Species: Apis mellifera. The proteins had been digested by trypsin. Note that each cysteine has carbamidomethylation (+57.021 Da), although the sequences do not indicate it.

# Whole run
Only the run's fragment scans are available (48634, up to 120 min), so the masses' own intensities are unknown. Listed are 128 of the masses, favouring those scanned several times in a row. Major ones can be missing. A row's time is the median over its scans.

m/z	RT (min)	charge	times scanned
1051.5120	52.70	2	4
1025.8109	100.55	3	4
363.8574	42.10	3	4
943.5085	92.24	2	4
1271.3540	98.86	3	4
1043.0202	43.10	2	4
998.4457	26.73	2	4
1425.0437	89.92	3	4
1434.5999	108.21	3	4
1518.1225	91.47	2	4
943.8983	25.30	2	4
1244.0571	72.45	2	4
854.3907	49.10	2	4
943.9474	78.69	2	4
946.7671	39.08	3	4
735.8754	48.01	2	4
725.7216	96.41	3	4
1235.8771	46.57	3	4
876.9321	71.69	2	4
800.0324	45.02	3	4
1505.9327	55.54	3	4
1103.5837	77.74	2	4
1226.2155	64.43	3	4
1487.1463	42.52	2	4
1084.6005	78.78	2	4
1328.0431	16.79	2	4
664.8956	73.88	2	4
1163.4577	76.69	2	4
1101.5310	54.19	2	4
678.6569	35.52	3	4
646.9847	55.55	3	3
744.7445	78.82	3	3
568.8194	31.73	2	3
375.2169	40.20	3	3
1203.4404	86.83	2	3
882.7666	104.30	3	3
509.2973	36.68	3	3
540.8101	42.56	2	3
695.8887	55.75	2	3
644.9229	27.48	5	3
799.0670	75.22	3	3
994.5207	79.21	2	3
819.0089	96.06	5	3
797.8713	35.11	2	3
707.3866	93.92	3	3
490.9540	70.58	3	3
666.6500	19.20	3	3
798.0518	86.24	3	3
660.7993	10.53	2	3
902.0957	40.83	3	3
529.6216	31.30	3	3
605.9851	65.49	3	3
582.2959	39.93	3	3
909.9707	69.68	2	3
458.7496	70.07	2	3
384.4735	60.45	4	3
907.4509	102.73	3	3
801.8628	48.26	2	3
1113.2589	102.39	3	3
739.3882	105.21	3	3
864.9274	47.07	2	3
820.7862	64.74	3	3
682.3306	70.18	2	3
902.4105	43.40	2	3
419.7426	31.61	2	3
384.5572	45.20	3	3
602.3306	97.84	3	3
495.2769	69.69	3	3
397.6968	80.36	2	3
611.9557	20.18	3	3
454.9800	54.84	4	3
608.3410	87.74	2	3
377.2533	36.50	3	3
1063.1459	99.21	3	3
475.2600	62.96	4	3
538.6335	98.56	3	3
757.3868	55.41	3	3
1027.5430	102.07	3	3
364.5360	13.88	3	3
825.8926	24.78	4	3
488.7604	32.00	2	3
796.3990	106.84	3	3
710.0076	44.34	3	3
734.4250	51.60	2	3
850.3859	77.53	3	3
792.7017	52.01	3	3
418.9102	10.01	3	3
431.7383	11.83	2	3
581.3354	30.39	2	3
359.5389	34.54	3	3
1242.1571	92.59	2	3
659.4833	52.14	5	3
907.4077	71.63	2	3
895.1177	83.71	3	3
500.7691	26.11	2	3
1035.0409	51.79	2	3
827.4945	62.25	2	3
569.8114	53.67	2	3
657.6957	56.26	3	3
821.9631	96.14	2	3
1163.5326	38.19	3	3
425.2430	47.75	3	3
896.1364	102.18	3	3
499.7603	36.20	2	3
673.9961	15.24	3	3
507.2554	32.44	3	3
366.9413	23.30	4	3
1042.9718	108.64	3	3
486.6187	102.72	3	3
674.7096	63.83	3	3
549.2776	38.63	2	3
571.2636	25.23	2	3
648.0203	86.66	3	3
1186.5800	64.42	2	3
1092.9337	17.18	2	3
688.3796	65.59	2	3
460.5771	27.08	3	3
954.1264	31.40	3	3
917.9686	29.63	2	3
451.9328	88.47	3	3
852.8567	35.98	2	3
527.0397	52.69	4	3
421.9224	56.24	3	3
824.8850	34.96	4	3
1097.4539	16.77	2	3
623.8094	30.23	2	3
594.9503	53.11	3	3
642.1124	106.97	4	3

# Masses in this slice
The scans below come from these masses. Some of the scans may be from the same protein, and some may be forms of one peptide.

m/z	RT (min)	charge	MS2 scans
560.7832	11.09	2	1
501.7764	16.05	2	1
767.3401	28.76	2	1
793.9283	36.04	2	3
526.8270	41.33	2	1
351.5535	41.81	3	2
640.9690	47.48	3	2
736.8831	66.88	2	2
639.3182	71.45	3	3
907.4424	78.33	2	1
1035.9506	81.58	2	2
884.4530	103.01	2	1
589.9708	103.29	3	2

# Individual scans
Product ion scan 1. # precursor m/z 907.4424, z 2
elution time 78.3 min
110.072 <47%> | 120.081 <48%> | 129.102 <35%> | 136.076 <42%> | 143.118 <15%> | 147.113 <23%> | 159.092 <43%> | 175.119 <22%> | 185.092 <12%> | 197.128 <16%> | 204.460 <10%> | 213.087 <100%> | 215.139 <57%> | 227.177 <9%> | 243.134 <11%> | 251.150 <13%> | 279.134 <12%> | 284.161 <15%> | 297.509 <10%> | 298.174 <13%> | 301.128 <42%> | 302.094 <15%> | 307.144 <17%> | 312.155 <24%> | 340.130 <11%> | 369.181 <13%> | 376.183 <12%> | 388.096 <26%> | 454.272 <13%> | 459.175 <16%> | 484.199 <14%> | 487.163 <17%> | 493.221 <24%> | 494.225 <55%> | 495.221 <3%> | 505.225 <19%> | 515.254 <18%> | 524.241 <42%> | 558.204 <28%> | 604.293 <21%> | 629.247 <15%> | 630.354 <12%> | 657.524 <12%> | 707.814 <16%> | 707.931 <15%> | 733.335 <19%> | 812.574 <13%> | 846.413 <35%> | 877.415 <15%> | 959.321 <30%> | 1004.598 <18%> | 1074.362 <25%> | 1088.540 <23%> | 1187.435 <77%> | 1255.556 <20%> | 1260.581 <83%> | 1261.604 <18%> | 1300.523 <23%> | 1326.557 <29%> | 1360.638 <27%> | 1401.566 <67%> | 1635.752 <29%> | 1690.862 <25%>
First choice: ELPDVGDEILEVENDK
Assignment confidence: confident
Close rivals: n/a
Peak labels: y1-H2O = 129.102; y1 = 147.113; a2 = 215.139; b2 = 243.134; y3 = 376.183; y4 = 505.225; y5 = 604.293; y6 = 733.335; y7 = 846.413; y9 = 1088.540; y11 = 1260.581

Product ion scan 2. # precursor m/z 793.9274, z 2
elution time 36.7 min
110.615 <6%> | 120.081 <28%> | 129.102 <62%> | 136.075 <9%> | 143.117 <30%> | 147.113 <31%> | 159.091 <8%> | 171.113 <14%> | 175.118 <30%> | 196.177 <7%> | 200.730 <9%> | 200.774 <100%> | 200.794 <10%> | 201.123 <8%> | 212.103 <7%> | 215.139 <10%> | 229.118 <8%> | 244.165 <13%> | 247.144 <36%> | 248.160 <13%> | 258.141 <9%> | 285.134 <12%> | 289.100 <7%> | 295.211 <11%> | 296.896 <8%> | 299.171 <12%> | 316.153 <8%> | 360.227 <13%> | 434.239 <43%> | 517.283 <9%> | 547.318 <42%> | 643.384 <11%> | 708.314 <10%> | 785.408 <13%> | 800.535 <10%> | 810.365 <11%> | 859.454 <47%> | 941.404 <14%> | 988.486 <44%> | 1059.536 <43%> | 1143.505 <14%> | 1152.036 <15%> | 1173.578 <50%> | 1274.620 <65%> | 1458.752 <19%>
First choice: no reliable match

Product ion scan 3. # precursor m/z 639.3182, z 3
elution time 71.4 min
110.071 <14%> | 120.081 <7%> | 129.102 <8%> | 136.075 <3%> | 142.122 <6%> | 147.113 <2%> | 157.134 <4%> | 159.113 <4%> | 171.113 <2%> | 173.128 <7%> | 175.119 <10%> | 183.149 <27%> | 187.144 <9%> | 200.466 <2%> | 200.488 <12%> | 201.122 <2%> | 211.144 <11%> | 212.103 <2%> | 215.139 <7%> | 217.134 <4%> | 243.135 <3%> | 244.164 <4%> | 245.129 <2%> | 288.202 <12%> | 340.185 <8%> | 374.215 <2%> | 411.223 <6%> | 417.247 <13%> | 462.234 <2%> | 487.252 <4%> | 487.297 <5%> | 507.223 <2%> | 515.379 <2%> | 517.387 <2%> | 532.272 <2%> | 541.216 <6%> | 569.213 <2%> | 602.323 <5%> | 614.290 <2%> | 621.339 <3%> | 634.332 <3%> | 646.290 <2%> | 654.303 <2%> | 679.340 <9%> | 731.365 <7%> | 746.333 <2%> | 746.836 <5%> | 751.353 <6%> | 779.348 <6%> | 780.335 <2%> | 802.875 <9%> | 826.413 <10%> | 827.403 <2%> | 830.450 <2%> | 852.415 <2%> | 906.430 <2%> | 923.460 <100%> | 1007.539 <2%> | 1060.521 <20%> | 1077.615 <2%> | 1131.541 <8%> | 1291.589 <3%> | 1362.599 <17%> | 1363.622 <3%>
First choice: ITPLEACAHPFFDELR
Assignment confidence: confident
Close rivals: n/a
Peak labels: Imm-H = 110.071; Imm-F = 120.081; y1 = 175.119; int. PL-CO = 183.149; a2 = 187.144; int. PL = 211.144; b2 = 215.139; int. PF-CO = 217.134; int. LE = 243.135; int. PF = 245.129; y2 = 288.202; int. PLE = 340.185; int. PLEA = 411.223; y3 = 417.247; y7^2 = 462.234; int. PFFD = 507.223; y4 = 532.272; y10^2 = 646.290; y5 = 679.340; y12^2 = 746.333; y13^2 = 802.875; y6 = 826.413; y7-NH3 = 906.430; y7 = 923.460; y8 = 1060.521; y9 = 1131.541; y10 = 1291.589

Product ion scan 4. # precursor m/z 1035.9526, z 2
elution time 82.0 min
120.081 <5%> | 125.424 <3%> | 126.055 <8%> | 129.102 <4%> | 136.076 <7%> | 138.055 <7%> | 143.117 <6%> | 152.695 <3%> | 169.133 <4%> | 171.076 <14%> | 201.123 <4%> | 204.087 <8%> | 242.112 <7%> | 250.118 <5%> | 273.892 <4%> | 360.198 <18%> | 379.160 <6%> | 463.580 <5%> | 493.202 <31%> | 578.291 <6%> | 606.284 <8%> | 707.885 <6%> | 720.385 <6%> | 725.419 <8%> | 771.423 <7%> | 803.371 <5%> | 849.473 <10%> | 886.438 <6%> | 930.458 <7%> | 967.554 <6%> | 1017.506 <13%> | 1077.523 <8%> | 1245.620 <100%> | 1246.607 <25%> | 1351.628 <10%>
First choice: YDSGCGWPAFNEVLDQGR
Assignment confidence: possible
Close rivals: n/a
Peak labels: Imm-F = 120.081; Imm-Y = 136.076; y3 = 360.198; y8 = 930.458; y9 = 1077.523; y11 = 1245.620

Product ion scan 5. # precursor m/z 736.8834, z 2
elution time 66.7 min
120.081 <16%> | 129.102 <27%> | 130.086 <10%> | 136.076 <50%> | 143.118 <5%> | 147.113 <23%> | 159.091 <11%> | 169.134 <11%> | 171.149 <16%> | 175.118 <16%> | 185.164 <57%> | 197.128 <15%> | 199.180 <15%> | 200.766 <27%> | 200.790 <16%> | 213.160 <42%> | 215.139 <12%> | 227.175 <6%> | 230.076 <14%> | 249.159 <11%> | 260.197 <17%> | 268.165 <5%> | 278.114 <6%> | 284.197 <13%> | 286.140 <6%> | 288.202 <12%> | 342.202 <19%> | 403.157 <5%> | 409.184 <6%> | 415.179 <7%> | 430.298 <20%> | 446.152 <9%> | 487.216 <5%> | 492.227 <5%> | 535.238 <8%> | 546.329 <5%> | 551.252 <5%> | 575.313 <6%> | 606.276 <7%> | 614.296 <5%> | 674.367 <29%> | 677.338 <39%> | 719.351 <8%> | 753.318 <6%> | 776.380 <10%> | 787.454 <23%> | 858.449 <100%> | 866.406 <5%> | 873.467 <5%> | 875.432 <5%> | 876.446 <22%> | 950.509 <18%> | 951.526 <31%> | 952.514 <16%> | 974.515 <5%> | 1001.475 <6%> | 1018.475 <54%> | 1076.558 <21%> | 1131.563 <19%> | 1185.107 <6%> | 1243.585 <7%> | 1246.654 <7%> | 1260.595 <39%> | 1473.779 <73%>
First choice: VIEICPWSAELR
Assignment confidence: confident
Close rivals: n/a
Peak labels: Imm-W = 159.091; y1 = 175.118; a2 = 185.164; b2 = 213.160; y2 = 288.202; b3 = 342.202; y5 = 575.313; y7 = 858.449; y8 = 1018.475; y9 = 1131.563; y10-NH3 = 1243.585; y10 = 1260.595
Another precursor seems to contribute: ILGLTVVGIAGSDEK (2+), giving y1 = 147.113; b2 = 227.175; b3 = 284.197; y5 = 535.238; y6 = 606.276; y7 = 719.351; y8 = 776.380; y10 = 974.515

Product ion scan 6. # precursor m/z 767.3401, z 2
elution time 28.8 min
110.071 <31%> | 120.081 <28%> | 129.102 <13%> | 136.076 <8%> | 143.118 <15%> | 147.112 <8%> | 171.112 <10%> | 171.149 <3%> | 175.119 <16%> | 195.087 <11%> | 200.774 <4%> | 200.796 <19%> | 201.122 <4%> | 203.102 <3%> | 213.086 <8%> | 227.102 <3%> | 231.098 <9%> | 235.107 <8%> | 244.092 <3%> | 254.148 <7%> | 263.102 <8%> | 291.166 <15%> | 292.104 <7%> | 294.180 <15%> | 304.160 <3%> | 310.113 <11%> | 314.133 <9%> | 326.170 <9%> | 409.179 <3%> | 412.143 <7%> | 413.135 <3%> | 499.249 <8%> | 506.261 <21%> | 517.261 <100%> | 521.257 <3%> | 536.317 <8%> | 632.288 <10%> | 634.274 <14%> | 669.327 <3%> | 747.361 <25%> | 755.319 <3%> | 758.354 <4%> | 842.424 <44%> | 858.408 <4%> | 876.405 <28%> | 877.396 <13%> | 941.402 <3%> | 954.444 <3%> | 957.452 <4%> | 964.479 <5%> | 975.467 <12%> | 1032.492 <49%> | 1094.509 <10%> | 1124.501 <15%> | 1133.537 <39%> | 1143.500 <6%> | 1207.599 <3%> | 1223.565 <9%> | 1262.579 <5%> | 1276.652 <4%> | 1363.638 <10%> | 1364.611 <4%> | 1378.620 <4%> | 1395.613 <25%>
First choice: FDQGEDPLDPESGK
Assignment confidence: confident
Close rivals: n/a
Peak labels: Imm-F = 120.081; y1-H2O = 129.102; y1 = 147.112; a2 = 235.107; b2 = 263.102; y3 = 291.166; int. PES = 314.133; int. DPL = 326.170; y5-H2O = 499.249; y5 = 517.261; y6 = 632.288; y8 = 842.424; y9 = 957.452
Another precursor seems to contribute: AVTETGVELSNEER (2+), giving b2 = 171.112; y1 = 175.119; y2 = 304.160; y5 = 634.274; y6 = 747.361; y7 = 876.405; y8 = 975.467; y9 = 1032.492; y10 = 1133.537; y11 = 1262.579; y12 = 1363.638

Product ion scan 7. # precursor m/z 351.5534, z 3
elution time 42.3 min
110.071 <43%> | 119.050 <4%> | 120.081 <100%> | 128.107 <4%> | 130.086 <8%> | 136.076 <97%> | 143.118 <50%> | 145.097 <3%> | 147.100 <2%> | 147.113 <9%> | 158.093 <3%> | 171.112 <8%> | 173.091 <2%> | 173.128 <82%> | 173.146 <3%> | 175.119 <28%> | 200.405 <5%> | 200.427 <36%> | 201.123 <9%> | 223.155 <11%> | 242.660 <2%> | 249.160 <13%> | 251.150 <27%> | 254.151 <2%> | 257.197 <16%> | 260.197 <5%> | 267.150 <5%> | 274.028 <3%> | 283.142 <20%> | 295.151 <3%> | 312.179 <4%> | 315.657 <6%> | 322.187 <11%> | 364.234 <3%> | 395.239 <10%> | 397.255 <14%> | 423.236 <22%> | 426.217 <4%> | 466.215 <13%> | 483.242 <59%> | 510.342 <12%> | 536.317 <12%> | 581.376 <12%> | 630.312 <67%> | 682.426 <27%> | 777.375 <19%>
First choice: SLGITALHIK
Assignment confidence: confident
Close rivals: n/a
Peak labels: Imm-H = 110.071; y1-NH3 = 130.086; y1 = 147.113; a2 = 173.128; b2 = 201.123; y2 = 260.197; int. ALH = 322.187; int. LHI = 364.234; y3 = 397.255; int. TALH = 423.236; y4 = 510.342; y5 = 581.376; y6 = 682.426

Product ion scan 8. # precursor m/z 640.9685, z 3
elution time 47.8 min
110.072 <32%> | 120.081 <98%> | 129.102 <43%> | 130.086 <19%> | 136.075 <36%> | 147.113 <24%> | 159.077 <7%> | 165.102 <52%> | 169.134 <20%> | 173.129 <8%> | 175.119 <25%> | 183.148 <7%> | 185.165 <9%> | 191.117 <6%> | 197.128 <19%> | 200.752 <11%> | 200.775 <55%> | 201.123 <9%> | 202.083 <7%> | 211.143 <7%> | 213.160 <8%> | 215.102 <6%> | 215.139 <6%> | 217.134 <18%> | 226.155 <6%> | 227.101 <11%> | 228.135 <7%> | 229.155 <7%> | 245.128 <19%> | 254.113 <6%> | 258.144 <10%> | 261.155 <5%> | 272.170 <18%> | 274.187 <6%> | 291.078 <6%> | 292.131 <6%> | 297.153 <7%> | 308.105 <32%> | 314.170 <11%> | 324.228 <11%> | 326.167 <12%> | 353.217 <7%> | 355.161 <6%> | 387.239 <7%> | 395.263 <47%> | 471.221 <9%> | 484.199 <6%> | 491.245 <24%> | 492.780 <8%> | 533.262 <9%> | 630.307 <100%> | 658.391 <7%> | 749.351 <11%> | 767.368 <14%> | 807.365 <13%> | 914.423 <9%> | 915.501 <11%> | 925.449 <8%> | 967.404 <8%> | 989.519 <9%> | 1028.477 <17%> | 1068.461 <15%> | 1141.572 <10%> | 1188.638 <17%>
First choice: FCINSASINFHPAGEEK
Assignment confidence: confident
Close rivals: n/a
Peak labels: Imm-H = 110.072; Imm-F = 120.081; y1-H2O = 129.102; y1-NH3 = 130.086; y1 = 147.113; y2-H2O = 258.144; b2 = 308.105; int. PAGE = 355.161; int. PAGEE = 484.199; y5 = 533.262; y6 = 630.307; y7-H2O = 749.351; y7 = 767.368; y8 = 914.423; y9 = 1028.477; y10 = 1141.572

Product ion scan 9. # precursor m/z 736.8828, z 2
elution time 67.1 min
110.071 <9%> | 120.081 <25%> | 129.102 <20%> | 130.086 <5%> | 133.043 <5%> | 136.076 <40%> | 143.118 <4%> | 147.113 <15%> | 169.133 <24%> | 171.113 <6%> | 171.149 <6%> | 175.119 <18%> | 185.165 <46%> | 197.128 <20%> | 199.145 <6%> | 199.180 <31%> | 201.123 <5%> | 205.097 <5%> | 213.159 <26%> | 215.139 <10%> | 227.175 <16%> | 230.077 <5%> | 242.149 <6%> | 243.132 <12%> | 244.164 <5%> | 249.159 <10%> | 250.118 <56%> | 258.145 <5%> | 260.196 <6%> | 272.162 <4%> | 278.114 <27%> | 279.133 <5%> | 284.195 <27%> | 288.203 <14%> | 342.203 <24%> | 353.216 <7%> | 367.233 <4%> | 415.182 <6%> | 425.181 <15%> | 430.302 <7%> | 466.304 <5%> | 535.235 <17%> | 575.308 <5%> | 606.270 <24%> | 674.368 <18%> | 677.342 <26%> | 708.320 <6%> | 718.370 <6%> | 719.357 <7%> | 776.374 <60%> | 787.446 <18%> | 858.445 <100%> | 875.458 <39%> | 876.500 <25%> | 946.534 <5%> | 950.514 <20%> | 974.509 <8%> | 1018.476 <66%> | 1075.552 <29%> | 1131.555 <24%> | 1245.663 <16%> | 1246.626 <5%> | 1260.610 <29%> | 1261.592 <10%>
The same precursor as scan 5 and at about the same time. The peaks in common include that scan's b3, y1, y2, y5, y7, y8, y9 and y10.
First choice: VIEICPWSAELR
Assignment confidence: confident
Close rivals: n/a
Peak labels: Imm-C(cam) = 133.043; y1 = 175.119; a2 = 185.165; b2 = 213.159; y2 = 288.203; b3 = 342.203; y5 = 575.308; y7 = 858.445; y8 = 1018.476; y9 = 1131.555; y10 = 1260.610
Another precursor seems to contribute: ILGLTVVGIAGSDEK (2+), giving y1 = 147.113; b2 = 227.175; b3 = 284.195; y5 = 535.235; y6 = 606.270; y7 = 719.357; y8 = 776.374; y10 = 974.509; y13 = 1245.663

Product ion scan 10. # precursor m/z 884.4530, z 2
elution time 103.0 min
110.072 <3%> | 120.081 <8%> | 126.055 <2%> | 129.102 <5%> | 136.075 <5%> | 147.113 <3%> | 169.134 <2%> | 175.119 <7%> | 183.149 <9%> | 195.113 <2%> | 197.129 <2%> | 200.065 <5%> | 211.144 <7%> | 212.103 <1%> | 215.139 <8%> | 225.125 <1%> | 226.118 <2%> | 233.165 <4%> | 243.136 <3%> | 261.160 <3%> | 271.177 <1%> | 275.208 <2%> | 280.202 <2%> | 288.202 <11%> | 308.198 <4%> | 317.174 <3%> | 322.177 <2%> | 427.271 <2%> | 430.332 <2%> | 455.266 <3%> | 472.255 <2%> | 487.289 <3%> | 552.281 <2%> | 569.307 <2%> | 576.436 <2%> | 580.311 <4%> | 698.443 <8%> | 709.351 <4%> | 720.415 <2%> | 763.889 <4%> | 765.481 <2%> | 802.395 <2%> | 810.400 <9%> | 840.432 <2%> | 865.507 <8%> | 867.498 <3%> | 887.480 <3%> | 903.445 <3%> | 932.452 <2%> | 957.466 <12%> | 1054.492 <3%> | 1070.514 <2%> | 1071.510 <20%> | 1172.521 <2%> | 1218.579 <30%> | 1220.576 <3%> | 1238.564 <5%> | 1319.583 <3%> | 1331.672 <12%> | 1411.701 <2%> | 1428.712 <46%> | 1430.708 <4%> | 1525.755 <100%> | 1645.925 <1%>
First choice: ELPPLFNFTEYELR
Assignment confidence: confident
Close rivals: n/a
Peak labels: Imm-F = 120.081; Imm-Y = 136.075; y1 = 175.119; int. LP-CO = 183.149; int. PP = 195.113; int. LP = 211.144; a2 = 215.139; b2-H2O = 225.125; int. LF-CO = 233.165; b2 = 243.136; int. LF = 261.160; y2-NH3 = 271.177; y2 = 288.202; int. LPP = 308.198; b3-H2O = 322.177; int. PPLF = 455.266; int. PLFN = 472.255; int. PPLFN = 569.307; y4 = 580.311; y5 = 709.351; y6 = 810.400; y7 = 957.466; y8-NH3 = 1054.492; y8 = 1071.510; y9 = 1218.579; y10 = 1331.672; y11-NH3 = 1411.701; y11 = 1428.712; y12 = 1525.755

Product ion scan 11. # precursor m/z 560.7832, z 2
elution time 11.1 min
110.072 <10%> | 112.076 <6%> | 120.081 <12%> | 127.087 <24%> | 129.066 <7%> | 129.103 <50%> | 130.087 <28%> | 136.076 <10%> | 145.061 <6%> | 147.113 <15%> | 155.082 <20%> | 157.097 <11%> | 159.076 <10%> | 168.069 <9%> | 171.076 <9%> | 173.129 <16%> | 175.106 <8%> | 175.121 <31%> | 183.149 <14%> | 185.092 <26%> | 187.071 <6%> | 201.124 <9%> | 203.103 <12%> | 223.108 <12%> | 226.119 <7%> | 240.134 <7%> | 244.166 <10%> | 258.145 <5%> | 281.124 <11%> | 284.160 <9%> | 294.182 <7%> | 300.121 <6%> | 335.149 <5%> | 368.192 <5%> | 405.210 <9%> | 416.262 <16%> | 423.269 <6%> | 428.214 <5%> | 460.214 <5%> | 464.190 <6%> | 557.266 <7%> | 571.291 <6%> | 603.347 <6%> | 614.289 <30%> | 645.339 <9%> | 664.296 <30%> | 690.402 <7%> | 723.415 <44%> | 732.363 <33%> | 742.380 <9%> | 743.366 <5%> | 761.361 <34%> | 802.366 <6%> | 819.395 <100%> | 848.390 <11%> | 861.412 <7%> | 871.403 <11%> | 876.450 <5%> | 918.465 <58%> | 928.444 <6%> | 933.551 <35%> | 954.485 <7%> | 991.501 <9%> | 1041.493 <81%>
First choice: TTVSSNDLQR
Assignment confidence: confident
Close rivals: n/a
Peak labels: a2 = 175.106; y1 = 175.121; b2-H2O = 185.092; b2 = 203.103; b3-H2O = 284.160; y3 = 416.262; y5 = 645.339; y6 = 732.363; y7-NH3 = 802.366; y7 = 819.395; y8 = 918.465; b9-H2O = 928.444

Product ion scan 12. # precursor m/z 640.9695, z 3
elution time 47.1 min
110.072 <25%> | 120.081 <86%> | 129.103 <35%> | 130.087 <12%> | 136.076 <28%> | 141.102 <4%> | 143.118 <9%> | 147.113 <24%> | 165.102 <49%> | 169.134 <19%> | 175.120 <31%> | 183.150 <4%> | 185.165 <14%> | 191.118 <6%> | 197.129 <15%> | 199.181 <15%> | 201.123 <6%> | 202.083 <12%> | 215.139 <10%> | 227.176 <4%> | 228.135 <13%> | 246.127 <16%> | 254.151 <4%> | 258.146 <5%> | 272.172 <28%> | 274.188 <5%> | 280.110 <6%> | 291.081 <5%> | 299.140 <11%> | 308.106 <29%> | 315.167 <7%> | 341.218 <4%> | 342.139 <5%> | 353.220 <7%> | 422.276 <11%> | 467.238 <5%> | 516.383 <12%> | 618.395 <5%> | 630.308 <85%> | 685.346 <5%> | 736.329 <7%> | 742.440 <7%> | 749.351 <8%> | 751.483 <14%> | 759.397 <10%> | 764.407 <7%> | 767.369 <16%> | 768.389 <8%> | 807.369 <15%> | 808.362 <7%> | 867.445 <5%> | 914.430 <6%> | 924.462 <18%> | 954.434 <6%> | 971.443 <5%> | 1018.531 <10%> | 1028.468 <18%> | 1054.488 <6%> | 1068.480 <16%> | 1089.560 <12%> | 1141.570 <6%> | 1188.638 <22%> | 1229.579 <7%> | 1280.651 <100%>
The same precursor as scan 8. Recurring here: that scan's b2, y1, y6, y7, y8, y9 and y10.
First choice: FCINSASINFHPAGEEK
Assignment confidence: probable
Close rivals: n/a
Peak labels: Imm-H = 110.072; Imm-F = 120.081; y1-H2O = 129.103; y1-NH3 = 130.087; y1 = 147.113; y2-H2O = 258.146; a2 = 280.110; b2 = 308.106; int. INS = 315.167; y6 = 630.308; y7-H2O = 749.351; y7 = 767.369; y8 = 914.430; y9 = 1028.468; y10 = 1141.570

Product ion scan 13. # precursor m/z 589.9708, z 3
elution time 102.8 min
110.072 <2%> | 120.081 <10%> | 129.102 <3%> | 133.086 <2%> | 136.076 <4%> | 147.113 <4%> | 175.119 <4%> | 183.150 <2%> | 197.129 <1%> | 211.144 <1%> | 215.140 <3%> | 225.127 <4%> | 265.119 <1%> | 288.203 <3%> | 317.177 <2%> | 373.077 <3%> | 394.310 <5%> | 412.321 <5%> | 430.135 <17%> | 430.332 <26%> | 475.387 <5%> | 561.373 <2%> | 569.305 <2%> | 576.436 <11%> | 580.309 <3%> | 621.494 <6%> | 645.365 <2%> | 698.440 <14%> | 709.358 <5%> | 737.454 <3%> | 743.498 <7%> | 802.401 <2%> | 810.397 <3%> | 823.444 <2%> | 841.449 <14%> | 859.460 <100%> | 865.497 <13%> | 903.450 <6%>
Same neutral mass as scan 10, at another charge and at about the same time. Recurring here: that scan's y1, y2, y4, y5 and y6.
First choice: ELPPLFNFTEYELR
Assignment confidence: probable
Close rivals: n/a
Peak labels: Imm-F = 120.081; Imm-Y = 136.076; y1 = 175.119; a2 = 215.140; b2-H2O = 225.127; y2 = 288.203; y4 = 580.309; y5 = 709.358; y6 = 810.397

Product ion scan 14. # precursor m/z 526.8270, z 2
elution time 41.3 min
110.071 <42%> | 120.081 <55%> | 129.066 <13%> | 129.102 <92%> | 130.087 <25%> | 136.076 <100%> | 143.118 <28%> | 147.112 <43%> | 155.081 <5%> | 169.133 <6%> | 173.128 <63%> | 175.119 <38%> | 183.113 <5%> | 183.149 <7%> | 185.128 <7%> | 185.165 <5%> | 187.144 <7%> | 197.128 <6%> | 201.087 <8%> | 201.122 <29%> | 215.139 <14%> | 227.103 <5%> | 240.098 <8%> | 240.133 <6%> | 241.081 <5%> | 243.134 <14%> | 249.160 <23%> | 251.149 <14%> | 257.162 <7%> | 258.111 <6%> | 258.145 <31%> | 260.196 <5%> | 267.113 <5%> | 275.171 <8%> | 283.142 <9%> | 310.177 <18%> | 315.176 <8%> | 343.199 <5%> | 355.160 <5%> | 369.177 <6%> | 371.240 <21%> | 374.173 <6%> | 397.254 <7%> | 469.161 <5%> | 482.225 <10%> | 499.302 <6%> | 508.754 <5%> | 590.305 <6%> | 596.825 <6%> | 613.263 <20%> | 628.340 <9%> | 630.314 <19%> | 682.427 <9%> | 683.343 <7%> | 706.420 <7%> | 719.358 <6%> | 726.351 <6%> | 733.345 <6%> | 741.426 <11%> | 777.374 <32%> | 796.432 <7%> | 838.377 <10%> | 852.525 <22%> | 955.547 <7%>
The same neutral mass as scan 7, in a different charge state. Shared peaks include that scan's b2, y1, y2, y3 and y6.
First choice: SLGITALHIK
Assignment confidence: confident
Close rivals: n/a
Peak labels: Imm-H = 110.071; y1-H2O = 129.102; y1-NH3 = 130.087; y1 = 147.112; a2 = 173.128; b2-H2O = 183.113; b2 = 201.122; b3-H2O = 240.133; b3 = 258.145; y2 = 260.196; y3 = 397.254; y6 = 682.427; y8 = 852.525

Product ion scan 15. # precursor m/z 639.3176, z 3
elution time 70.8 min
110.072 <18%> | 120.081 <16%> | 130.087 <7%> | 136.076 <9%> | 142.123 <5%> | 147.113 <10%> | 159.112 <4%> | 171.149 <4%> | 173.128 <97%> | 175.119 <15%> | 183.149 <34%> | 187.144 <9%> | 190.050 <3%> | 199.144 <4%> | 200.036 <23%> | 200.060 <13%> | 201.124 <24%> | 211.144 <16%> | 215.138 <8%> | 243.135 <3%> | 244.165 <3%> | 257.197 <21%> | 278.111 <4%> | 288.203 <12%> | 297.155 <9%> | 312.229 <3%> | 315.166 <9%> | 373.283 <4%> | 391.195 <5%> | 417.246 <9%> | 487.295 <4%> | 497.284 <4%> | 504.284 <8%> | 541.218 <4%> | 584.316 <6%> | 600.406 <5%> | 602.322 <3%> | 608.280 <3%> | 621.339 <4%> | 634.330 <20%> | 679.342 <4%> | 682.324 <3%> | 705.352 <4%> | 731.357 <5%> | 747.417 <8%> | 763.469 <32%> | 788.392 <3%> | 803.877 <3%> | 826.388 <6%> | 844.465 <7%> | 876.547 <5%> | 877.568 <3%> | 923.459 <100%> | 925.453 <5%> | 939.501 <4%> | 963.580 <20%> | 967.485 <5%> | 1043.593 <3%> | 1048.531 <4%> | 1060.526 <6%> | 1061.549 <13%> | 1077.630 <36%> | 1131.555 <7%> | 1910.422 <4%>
The same precursor as scan 3. Recurring here: that scan's b2, y1, y2, y3, y5, y7, y8 and y9.
First choice: ITPLEACAHPFFDELR
Assignment confidence: confident
Close rivals: n/a
Peak labels: Imm-H = 110.072; Imm-F = 120.081; y1 = 175.119; a2 = 187.144; b2 = 215.138; y2 = 288.203; y3 = 417.246; y5 = 679.342; y7 = 923.459; y8 = 1060.526; y9 = 1131.555
Another precursor seems to contribute: TVNSLYNILLK (2+), giving y1 = 147.113; b2 = 201.124; b3 = 315.166; y3 = 373.283; y5 = 600.406; y6 = 763.469; y9 = 1077.630

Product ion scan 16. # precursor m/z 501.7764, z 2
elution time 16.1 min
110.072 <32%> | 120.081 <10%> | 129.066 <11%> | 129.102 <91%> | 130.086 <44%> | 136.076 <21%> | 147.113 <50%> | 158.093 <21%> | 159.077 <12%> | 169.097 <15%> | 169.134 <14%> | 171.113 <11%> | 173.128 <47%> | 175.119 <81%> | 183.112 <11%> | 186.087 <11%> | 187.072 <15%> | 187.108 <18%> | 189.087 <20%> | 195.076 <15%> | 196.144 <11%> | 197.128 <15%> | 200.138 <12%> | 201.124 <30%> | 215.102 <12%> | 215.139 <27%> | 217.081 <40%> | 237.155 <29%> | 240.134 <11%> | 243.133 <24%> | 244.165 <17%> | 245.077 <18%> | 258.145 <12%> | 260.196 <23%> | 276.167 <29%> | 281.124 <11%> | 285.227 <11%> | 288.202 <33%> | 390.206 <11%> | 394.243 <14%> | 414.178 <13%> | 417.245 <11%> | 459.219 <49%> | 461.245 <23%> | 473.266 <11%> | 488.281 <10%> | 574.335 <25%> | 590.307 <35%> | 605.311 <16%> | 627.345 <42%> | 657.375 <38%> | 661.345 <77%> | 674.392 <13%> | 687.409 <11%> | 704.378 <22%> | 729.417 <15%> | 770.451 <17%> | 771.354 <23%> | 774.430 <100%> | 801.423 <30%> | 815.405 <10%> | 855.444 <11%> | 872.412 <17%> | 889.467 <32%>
First choice: LGQVEESLK
Assignment confidence: probable
Close rivals: n/a
Peak labels: y1-H2O = 129.102; y1-NH3 = 130.086; y1 = 147.113; b2 = 171.113; y2 = 260.196; y5 = 605.311; y6 = 704.378; y7-NH3 = 815.405; y8 = 889.467

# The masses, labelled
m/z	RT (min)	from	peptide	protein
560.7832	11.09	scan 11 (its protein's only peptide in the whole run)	TTVSSNDLQR	Peroxin-19 (A0A7M7GIF9) (rests on one peptide)
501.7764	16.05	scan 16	LGQVEESLK	DnaJ homolog subfamily C member 3 (A0A7M7LPI2)
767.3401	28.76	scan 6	FDQGEDPLDPESGK	DnaJ homolog subfamily C member 3 (A0A7M7LPI2)
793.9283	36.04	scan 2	no label	-
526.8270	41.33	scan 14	SLGITALHIK	Rps14
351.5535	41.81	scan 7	SLGITALHIK	Rps14
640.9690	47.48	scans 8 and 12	FCINSASINFHPAGEEK	Peptide-methionine (R)-S-oxide reductase (A0A7M7LN81)
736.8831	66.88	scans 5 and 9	VIEICPWSAELR	DnaJ homolog subfamily C member 3 (A0A7M7LPI2)
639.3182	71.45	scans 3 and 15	ITPLEACAHPFFDELR	Glycogen synthase kinase-3 beta isoform X2 (A0A7M7MNZ7)
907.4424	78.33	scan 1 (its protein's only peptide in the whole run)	ELPDVGDEILEVENDK	Translation initiation factor 2 isoform X1 (A0A7M7L475) (rests on one peptide)
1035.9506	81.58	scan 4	YDSGCGWPAFNEVLDQGR (uncertain)	Peptide-methionine (R)-S-oxide reductase (A0A7M7LN81), if the peptide is right
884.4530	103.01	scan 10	ELPPLFNFTEYELR	Glycogen synthase kinase-3 beta isoform X2 (A0A7M7MNZ7)
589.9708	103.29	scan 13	ELPPLFNFTEYELR	Glycogen synthase kinase-3 beta isoform X2 (A0A7M7MNZ7)

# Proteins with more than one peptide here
- Scans 3, 10, 13 and 15: 2 peptides of Glycogen synthase kinase-3 beta isoform X2 (LOC408976, A0A7M7MNZ7). These scans cover residues 416-431 and 442-455 of its 512 residues.
- Scans 5, 6, 9 and 16: 3 peptides of DnaJ homolog subfamily C member 3 (LOC413441, A0A7M7LPI2). These scans cover residues 166-177, 221-229 and 443-456 of its 482 residues.